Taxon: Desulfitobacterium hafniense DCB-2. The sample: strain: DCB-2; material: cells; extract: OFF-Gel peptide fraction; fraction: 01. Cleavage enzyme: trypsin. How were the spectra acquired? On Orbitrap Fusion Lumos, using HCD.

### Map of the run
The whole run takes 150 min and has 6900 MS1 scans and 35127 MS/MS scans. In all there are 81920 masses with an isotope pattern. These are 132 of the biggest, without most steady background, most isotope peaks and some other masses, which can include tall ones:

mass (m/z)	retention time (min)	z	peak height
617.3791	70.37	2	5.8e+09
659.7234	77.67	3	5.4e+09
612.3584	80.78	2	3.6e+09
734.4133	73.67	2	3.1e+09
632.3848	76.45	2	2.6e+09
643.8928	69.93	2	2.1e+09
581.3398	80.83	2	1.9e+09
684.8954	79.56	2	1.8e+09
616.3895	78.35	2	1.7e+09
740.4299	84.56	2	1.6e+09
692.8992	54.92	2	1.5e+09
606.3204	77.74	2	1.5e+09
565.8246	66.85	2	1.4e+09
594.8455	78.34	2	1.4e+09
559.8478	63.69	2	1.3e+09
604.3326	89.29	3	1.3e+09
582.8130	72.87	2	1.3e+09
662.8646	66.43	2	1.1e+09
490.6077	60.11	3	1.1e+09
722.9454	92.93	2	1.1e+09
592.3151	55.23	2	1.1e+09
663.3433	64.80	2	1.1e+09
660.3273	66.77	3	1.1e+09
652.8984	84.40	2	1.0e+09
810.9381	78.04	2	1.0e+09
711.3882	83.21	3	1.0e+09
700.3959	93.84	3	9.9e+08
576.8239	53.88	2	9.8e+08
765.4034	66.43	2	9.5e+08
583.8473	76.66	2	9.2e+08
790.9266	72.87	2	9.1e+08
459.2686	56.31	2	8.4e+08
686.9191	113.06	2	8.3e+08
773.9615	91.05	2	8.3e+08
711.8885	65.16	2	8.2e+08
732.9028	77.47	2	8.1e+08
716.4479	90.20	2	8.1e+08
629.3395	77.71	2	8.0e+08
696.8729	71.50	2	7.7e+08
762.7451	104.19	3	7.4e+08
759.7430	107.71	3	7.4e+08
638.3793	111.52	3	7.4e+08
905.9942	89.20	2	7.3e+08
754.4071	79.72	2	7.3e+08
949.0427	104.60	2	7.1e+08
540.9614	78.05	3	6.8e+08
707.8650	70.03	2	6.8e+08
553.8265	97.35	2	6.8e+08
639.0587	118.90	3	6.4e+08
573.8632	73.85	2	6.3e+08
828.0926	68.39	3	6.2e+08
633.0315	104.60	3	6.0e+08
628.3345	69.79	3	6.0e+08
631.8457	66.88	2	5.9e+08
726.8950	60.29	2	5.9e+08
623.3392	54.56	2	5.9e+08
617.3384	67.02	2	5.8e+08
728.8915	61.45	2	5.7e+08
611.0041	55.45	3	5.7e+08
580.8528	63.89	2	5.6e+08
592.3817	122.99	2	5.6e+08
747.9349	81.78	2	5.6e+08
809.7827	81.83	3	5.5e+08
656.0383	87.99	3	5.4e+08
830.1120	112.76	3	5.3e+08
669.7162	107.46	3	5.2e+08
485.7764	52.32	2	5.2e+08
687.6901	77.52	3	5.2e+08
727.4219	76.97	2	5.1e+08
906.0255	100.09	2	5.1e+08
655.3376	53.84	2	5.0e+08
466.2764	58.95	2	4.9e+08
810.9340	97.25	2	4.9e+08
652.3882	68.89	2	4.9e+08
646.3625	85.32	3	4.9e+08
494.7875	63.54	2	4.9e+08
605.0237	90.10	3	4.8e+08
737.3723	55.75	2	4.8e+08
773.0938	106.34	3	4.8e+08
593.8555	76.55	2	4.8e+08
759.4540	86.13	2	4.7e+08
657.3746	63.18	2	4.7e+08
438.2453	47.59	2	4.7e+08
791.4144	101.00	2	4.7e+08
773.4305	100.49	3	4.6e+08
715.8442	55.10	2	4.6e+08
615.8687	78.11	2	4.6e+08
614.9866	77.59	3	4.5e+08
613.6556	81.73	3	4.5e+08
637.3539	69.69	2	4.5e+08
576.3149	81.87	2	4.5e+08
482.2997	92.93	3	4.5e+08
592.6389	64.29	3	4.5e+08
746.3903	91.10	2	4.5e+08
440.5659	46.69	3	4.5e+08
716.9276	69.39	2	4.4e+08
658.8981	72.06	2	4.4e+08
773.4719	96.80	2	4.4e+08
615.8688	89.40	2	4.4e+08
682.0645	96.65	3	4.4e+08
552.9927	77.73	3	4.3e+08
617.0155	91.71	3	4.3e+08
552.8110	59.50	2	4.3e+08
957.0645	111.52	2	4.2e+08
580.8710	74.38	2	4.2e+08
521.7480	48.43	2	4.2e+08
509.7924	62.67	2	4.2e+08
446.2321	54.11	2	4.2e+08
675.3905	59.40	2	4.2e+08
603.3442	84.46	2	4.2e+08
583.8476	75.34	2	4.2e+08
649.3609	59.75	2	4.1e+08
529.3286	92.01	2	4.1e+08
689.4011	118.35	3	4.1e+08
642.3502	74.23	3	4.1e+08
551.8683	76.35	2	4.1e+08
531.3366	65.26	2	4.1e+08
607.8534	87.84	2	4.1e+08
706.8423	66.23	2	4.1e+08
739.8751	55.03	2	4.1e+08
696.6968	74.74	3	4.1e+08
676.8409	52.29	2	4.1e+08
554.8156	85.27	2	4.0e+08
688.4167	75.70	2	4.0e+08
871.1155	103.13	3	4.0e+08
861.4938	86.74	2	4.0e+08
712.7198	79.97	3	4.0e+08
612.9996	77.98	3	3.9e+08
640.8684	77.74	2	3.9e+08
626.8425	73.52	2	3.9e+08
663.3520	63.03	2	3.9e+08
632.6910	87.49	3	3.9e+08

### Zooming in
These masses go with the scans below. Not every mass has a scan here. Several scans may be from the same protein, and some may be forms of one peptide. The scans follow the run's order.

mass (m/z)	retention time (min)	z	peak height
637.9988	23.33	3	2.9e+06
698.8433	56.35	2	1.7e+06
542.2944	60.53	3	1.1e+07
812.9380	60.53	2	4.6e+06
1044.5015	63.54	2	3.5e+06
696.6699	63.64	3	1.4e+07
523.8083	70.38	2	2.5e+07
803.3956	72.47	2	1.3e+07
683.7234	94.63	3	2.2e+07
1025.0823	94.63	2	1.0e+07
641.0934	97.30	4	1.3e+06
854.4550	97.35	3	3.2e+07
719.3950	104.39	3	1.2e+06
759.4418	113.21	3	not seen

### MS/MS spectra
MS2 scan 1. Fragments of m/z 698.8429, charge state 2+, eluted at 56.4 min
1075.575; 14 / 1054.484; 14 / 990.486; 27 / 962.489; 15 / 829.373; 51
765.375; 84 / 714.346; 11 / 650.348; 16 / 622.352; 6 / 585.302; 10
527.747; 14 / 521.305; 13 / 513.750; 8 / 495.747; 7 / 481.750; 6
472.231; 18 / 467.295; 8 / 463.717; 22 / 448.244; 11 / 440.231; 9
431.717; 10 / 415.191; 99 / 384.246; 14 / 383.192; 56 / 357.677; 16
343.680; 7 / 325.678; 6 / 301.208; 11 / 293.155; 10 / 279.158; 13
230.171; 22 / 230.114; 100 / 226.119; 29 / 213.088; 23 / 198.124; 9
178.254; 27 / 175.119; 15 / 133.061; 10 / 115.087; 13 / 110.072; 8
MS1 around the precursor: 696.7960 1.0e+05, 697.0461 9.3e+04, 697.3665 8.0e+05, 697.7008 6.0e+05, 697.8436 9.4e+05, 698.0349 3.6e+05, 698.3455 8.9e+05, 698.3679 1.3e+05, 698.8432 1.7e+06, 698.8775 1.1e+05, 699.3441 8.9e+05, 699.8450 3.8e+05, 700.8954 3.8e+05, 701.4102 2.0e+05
Labelled peaks: y2 at 230.114, b5++ at 415.191, b5-CH4SO at 765.375, b5 at 829.373, int. PQ at 226.119, b7-CH4SO at 990.486, y2-NH3 at 213.088, intact tag at 230.171, b6++ at 463.717, b4-CH4SO at 650.348, b2-CH4SO at 384.246, b7++ at 527.747, b7 at 1054.484, b3-CH4SO at 521.305, b4 at 714.346, b2 at 448.244, b1 at 301.208, b3 at 585.302, y1 at 133.061, int. PQ-CO at 198.124, imm H at 110.072
Likeliest peptide: (tmt)-AM(ox)HEDPQIPN - 99%

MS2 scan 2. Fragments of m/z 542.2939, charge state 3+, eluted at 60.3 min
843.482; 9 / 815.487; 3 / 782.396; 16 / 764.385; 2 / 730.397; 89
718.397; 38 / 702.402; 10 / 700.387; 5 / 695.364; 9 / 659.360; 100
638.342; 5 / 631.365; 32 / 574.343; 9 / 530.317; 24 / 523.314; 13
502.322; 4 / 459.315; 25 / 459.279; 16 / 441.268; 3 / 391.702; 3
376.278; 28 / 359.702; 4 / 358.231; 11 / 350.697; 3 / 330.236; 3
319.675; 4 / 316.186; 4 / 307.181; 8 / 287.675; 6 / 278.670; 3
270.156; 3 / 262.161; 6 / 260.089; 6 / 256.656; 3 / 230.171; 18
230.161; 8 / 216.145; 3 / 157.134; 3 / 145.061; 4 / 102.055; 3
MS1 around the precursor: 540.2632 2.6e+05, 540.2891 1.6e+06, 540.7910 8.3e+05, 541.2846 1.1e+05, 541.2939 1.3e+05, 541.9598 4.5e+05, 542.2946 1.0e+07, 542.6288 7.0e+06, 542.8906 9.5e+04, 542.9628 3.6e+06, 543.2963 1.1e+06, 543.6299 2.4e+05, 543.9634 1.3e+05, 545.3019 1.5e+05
Labelled peaks: b4 at 659.360, b5 at 730.397, y5-CH4SO at 718.397, a4 at 631.365, y1 at 376.278, y2-CH4SO at 459.315, b3 at 530.317, intact tag at 230.171, y5 at 782.396, b2 at 459.279, y2 at 523.314, b1 at 358.231, a5 at 702.402, y4 at 695.364, y3-CH4SO at 574.343, b6 at 843.482, y2-CH4SO++ at 230.161, int. SGD at 260.089, y2++ at 262.161, y3-CH4SO++ at 287.675, y3 at 638.342, int. SG at 145.061, a3 at 502.322, y3++ at 319.675, y5-CH4SO++ at 359.702, y5++ at 391.702, a1 at 330.236, imm E at 102.055, b2-H2O at 441.268, a6 at 815.487, y5-H2O at 764.385
Likeliest peptide: (tmt)-QTAEAISGDM(ox)K(tmt) - 99%

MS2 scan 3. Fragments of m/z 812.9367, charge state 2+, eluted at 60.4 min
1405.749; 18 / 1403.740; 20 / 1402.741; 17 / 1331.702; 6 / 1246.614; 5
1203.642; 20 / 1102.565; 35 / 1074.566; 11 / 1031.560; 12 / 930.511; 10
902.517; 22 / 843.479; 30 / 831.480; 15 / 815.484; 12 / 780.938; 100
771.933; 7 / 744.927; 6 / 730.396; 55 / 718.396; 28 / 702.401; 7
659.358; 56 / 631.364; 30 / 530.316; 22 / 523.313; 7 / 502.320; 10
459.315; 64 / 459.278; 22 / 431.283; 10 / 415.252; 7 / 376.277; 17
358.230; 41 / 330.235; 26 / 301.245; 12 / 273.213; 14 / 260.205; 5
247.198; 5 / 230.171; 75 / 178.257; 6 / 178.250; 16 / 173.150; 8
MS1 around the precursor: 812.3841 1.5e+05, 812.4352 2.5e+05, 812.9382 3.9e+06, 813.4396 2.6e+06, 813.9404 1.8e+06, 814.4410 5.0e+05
Same neutral mass as scan 2, in a different charge state and at about the same time. Shared peaks include that scan's b1, b2, b3, b4, b5, b6, y1 and y2.
Labelled peaks: precursor-CH4SO++ at 780.938, intact tag at 230.171, y2-CH4SO at 459.315, b4 at 659.358, b5 at 730.396, b1 at 358.230, b9 at 1102.565, b6 at 843.479, a4 at 631.364, y5-CH4SO at 718.396, a1 at 330.235, a7 at 902.517, b2 at 459.278, b3 at 530.316, y10-CH4SO at 1203.642, y1 at 376.277, y6-CH4SO at 831.480, a6 at 815.484, y8-CH4SO at 1031.560, a9 at 1074.566, a3 at 502.320, b7 at 930.511, a2 at 431.283, y2 at 523.313, a5 at 702.401
Likeliest peptide: (tmt)-QTAEAISGDM(ox)K(tmt) - 99%

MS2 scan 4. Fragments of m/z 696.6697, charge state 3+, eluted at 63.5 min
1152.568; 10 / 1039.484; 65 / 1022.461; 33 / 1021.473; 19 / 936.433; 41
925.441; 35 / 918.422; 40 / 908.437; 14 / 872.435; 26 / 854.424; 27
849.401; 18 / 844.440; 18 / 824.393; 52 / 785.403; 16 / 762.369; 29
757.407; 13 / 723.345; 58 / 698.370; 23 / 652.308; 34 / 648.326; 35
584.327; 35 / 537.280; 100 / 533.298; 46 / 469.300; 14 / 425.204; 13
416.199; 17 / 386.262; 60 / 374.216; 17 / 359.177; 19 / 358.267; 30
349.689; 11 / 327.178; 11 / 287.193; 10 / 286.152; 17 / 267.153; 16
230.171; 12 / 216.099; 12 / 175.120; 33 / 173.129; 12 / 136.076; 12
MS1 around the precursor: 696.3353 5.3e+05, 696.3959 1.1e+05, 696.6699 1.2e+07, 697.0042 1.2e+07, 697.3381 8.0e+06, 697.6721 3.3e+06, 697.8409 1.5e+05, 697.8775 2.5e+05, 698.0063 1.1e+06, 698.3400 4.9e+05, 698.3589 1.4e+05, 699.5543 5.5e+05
Labelled peaks: y4 at 537.280, y9 at 1039.484, b2 at 386.262, y6 at 723.345, y7 at 824.393, b3 at 533.298, b7 at 936.433, b7-H2O at 918.422, b4 at 648.326, b4-CH4SO at 584.327, y8 at 925.441, y5 at 652.308, y9-NH3 at 1022.461, y1 at 175.120, a2 at 358.267, b5 at 762.369, b7-CH4SO at 872.435, b5-CH4SO at 698.370, y9-H2O at 1021.473, b6 at 849.401, y3 at 374.216, y2-NH3 at 286.152, b6-CH4SO at 785.403, a7 at 908.437, b3-CH4SO at 469.300, int. NT at 216.099, imm Y at 136.076, intact tag at 230.171, y10 at 1152.568, b1 at 287.193
Likeliest peptide: (tmt)-GVM(ox)DNSSINTTADYAQR - 99%

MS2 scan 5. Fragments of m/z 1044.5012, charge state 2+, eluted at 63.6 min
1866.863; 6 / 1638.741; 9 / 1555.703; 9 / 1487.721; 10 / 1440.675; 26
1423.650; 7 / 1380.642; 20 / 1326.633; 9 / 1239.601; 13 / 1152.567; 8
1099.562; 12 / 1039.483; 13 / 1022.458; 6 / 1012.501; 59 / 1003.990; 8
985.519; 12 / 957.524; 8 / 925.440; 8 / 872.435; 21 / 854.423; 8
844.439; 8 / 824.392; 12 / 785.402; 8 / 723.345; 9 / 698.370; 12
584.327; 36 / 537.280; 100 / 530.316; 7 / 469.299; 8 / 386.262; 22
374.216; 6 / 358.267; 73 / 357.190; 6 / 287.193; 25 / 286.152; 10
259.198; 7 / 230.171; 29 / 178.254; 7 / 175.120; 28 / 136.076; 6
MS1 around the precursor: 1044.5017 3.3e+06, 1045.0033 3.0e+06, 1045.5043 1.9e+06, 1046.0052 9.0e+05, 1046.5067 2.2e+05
The same neutral mass as scan 4, in a different charge state and at about the same time. Shared peaks include scan 4's y1, y3, y4, y6, y7, y8, y9 and y10.
Labelled peaks: y4 at 537.280, a2 at 358.267, precursor-CH4SO++ at 1012.501, b4-CH4SO at 584.327, intact tag at 230.171, y1 at 175.120, y13 at 1440.675, b1 at 287.193, b2 at 386.262, b7-CH4SO at 872.435, y11 at 1239.601, y9 at 1039.483, b9-CH4SO at 1099.562, b5-CH4SO at 698.370, b8-CH4SO at 985.519, y7 at 824.392, y2-NH3 at 286.152, b13-CH4SO at 1487.721, y6 at 723.345, y15-CH4SO at 1638.741, y12 at 1326.633, y14 at 1555.703, y10 at 1152.567, b3-CH4SO at 469.299, b6-CH4SO at 785.402, y8 at 925.440, y13-NH3 at 1423.650, a1 at 259.198, y9-NH3 at 1022.458, y3 at 374.216, y3-NH3 at 357.190, imm Y at 136.076
Likeliest peptide: (tmt)-GVM(ox)DNSSINTTADYAQR - 99%

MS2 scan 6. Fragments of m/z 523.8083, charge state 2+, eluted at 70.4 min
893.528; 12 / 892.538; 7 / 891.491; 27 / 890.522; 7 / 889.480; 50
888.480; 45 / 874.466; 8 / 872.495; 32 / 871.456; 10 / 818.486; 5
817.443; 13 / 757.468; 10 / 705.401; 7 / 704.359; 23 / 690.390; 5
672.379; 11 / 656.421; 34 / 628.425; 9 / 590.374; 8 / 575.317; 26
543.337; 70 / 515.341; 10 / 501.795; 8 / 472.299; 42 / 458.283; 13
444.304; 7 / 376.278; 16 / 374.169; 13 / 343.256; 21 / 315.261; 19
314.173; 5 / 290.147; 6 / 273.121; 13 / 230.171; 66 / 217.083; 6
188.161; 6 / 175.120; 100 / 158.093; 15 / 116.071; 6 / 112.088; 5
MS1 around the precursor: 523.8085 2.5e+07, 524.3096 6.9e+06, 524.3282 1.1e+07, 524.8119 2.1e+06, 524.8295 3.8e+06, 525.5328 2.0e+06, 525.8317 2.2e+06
Labelled peaks: y1 at 175.120, b3 at 543.337, intact tag at 230.171, b2 at 472.299, b4 at 656.421, b6 at 872.495, y5 at 575.317, y6 at 704.359, b1 at 343.256, a1 at 315.261, y1-NH3 at 158.093, y2-NH3 at 273.121, y3-NH3 at 374.169, a3 at 515.341, b5 at 757.468, a4 at 628.425, a2 at 444.304, int. TD at 217.083, y2 at 290.147, int. EAI at 314.173, imm R-NH3 at 112.088
Likeliest peptide: (tmt)-IEAITDR - 99%

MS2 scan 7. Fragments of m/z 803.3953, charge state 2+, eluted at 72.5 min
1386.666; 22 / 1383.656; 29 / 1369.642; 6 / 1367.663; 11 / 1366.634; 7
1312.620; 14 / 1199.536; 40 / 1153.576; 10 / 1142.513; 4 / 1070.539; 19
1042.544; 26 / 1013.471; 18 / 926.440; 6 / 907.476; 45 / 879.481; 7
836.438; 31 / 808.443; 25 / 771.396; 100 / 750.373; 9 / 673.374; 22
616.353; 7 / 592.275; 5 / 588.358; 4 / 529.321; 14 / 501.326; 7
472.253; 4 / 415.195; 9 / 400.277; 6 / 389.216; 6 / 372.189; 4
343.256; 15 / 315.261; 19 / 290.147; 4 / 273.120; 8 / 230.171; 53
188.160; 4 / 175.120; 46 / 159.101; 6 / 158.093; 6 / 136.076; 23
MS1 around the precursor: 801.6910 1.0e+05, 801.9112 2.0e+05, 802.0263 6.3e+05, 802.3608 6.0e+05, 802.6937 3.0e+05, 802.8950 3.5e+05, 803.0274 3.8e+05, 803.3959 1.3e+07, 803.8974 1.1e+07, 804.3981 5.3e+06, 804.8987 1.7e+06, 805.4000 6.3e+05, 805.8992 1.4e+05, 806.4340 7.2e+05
Labelled peaks: precursor-CH4SO++ at 771.396, intact tag at 230.171, y1 at 175.120, b7 at 907.476, y11-CH4SO at 1199.536, b6 at 836.438, a8 at 1042.544, a6 at 808.443, imm Y at 136.076, b5 at 673.374, b8 at 1070.539, a1 at 315.261, y9-CH4SO at 1013.471, b1 at 343.256, b3 at 529.321, b9-CH4SO at 1153.576, y2-NH3 at 273.120, a7 at 879.481, b4 at 616.353, a3 at 501.326, y8-CH4SO at 926.440, b2 at 400.277, y3 at 389.216, y1-NH3 at 158.093, y4-CH4SO at 472.253, y3-NH3 at 372.189, y10-CH4SO at 1142.513, y2 at 290.147, a4 at 588.358
Likeliest peptide: (tmt)-IGESGYAYM(ox)VDR - 99%

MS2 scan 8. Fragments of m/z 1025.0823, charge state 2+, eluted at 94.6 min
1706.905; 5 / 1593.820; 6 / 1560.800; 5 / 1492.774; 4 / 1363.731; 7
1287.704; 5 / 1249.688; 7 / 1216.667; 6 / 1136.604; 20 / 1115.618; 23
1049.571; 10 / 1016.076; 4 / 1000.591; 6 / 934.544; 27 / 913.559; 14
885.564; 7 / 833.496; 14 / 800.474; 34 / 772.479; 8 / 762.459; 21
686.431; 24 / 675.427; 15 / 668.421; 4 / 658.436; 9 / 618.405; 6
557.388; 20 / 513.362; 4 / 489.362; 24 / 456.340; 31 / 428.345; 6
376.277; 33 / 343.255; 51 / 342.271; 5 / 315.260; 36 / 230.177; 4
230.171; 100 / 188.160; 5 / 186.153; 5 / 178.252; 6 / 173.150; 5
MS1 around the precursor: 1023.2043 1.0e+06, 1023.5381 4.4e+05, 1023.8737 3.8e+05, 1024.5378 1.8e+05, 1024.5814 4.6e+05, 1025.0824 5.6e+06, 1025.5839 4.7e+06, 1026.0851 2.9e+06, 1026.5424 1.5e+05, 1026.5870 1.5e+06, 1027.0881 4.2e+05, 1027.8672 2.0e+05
Labelled peaks: intact tag at 230.171, b1 at 343.255, a1 at 315.260, b5 at 800.474, y1 at 376.277, b2 at 456.340, y7 at 934.544, y2 at 489.362, b4 at 686.431, b8 at 1115.618, y5 at 762.459, y9 at 1136.604, b3 at 557.388, y4 at 675.427, b6 at 913.559, y6 at 833.496, y8 at 1049.571, a4 at 658.436, a5 at 772.479, y10 at 1249.688, y11 at 1363.731, a6 at 885.564, b7 at 1000.591, y3 at 618.405, b9 at 1216.667, a2 at 428.345, y13 at 1593.820, b13 at 1560.800, y14 at 1706.905, b10 at 1287.704, y12 at 1492.774, b4-H2O at 668.421, precursor-H2O++ at 1016.076
Likeliest peptide: (tmt)-ILTENLSDTASGELK(tmt) - 99%

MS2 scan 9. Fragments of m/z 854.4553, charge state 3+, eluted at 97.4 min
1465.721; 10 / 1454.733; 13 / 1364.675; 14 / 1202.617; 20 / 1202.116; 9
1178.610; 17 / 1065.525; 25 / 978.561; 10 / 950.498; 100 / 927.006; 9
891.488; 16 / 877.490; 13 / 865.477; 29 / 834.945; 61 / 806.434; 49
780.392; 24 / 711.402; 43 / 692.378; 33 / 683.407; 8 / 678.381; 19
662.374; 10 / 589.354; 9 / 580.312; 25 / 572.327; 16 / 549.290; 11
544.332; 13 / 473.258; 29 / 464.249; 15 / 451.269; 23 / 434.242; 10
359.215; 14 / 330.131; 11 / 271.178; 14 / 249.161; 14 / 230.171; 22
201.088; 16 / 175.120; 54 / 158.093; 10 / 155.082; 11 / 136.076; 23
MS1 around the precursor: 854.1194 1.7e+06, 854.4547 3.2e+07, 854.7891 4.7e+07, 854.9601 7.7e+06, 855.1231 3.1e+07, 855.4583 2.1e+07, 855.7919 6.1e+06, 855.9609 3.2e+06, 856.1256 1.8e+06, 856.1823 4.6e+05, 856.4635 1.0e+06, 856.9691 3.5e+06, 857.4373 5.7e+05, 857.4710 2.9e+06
Labelled peaks: y8 at 950.498, b14++ at 834.945, y1 at 175.120, b13++ at 806.434, b4-NH3 at 711.402, b11++ at 692.378, b2 at 473.258, b6-NH3 at 865.477, y9 at 1065.525, y4 at 580.312, y6 at 780.392, imm Y at 136.076, y3 at 451.269, intact tag at 230.171, y10 at 1178.610, b15++ at 891.488, b3 at 572.327, int. AE at 201.088, b1 at 359.215, y2-NH3 at 271.178, y12 at 1364.675, a3 at 544.332, int. PG at 155.082, int. AEE at 330.131, b7-NH3 at 978.561, y3-NH3 at 434.242, y13 at 1465.721, y1-NH3 at 158.093, b16++ at 927.006
Likeliest peptide: (tmt)-ENVRPGITTGELDGIAEEYIR - 99%

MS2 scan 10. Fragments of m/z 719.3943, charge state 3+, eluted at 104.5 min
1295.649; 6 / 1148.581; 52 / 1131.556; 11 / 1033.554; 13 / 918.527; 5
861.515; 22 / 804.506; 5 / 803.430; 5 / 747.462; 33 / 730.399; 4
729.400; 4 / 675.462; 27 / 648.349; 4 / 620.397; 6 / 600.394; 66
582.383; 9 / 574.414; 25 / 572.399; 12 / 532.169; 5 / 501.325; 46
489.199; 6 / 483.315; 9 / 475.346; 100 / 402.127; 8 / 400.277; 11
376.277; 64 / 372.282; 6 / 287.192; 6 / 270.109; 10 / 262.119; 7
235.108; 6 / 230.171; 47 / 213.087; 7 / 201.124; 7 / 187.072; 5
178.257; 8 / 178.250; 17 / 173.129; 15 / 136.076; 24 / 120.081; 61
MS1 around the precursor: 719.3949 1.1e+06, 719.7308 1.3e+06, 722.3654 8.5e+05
Labelled peaks: y2 at 475.346, b4 at 600.394, y1 at 376.277, imm F at 120.081, b9 at 1148.581, intact tag at 230.171, b3 at 501.325, b5 at 747.462, y4 at 675.462, y3 at 574.414, int. TV-CO at 173.129, b8 at 1033.554, a4 at 572.399, b2 at 400.277, b9-NH3 at 1131.556, b4-H2O at 582.383, b3-H2O at 483.315, int. NGDD at 402.127, int. TV at 201.124, int. FN at 262.119, b1 at 287.192, b10 at 1295.649, a2 at 372.282, b7 at 918.527, y5 at 804.506, int. GE at 187.072
Likeliest peptide: (tmt)-GLTVFNGDDFGETVVK(tmt) - 99%

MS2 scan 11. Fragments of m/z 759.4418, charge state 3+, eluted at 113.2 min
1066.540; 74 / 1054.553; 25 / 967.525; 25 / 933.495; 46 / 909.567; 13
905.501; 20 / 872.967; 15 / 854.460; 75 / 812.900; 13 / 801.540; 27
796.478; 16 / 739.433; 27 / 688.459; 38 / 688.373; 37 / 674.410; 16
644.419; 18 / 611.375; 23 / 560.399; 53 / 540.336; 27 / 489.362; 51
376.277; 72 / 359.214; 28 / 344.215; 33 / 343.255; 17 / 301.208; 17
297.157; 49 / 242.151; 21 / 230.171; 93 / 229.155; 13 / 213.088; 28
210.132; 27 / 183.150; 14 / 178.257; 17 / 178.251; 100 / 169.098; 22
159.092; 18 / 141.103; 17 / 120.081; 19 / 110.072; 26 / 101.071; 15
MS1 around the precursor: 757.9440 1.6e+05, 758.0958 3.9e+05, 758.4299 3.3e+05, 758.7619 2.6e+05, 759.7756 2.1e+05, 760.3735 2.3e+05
Labelled peaks: intact tag at 230.171, b6 at 854.460, b8 at 1066.540, y1 at 376.277, y3 at 560.399, y2 at 489.362, int. PAQ at 297.157, b7-H2O at 933.495, y4 at 688.459, b1 at 344.215, int. DP at 213.088, y5 at 801.540, b5 at 739.433, b3 at 540.336, b4 at 611.375, int. PA at 169.098, int. QL at 242.151, int. PA-CO at 141.103, imm Q at 101.071
Likeliest peptide: (tmt)-NPVAQDPDPAQLIQALK(tmt) - 99%

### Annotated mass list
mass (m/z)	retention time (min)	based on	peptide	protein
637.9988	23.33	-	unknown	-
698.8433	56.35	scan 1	(tmt)-AM(ox)HEDPQIPN	map
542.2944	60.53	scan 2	(tmt)-QTAEAISGDM(ox)K(tmt)	Methyl-accepting chemotaxis sensory transducer with Cache sensor (B8G2H9)
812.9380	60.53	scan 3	(tmt)-QTAEAISGDM(ox)K(tmt)	Methyl-accepting chemotaxis sensory transducer with Cache sensor (B8G2H9)
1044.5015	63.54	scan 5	(tmt)-GVM(ox)DNSSINTTADYAQR	Methyl-accepting chemotaxis sensory transducer with Cache sensor (B8G2H9)
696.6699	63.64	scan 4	(tmt)-GVM(ox)DNSSINTTADYAQR	Methyl-accepting chemotaxis sensory transducer with Cache sensor (B8G2H9)
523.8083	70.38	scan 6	(tmt)-IEAITDR	YibE/F family protein (B8FUH3)
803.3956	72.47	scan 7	(tmt)-IGESGYAYM(ox)VDR	Methyl-accepting chemotaxis sensory transducer with Cache sensor (B8G2H9)
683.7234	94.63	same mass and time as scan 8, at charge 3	(tmt)-ILTENLSDTASGELK(tmt)	Methyl-accepting chemotaxis sensory transducer with Cache sensor (B8G2H9)
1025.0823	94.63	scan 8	(tmt)-ILTENLSDTASGELK(tmt)	Methyl-accepting chemotaxis sensory transducer with Cache sensor (B8G2H9)
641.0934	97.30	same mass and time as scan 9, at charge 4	(tmt)-ENVRPGITTGELDGIAEEYIR	map
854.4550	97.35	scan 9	(tmt)-ENVRPGITTGELDGIAEEYIR	map
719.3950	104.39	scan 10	(tmt)-GLTVFNGDDFGETVVK(tmt)	YibE/F family protein (B8FUH3)
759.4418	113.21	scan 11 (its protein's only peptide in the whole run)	(tmt)-NPVAQDPDPAQLIQALK(tmt)	Molybdopterin oxidoreductase (B8FPE9) (rests on one peptide)

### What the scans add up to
- Scans 1 and 9: 2 peptides of Methionine aminopeptidase (map, B8G1Y8). These scans cover residues 29-49 and 173-182 of its 248 residues.
- Scans 2, 3, 4, 5, 7 and 8: 4 peptides of Methyl-accepting chemotaxis sensory transducer with Cache sensor (Dhaf_3311, B8G2H9). These scans cover residues 75-85, 143-159, 220-231 and 244-258 of its 695 residues.
- Scans 6 and 10: 2 peptides of YibE/F family protein (Dhaf_4236, B8FUH3). These scans cover residues 44-59 and 62-68 of its 409 residues.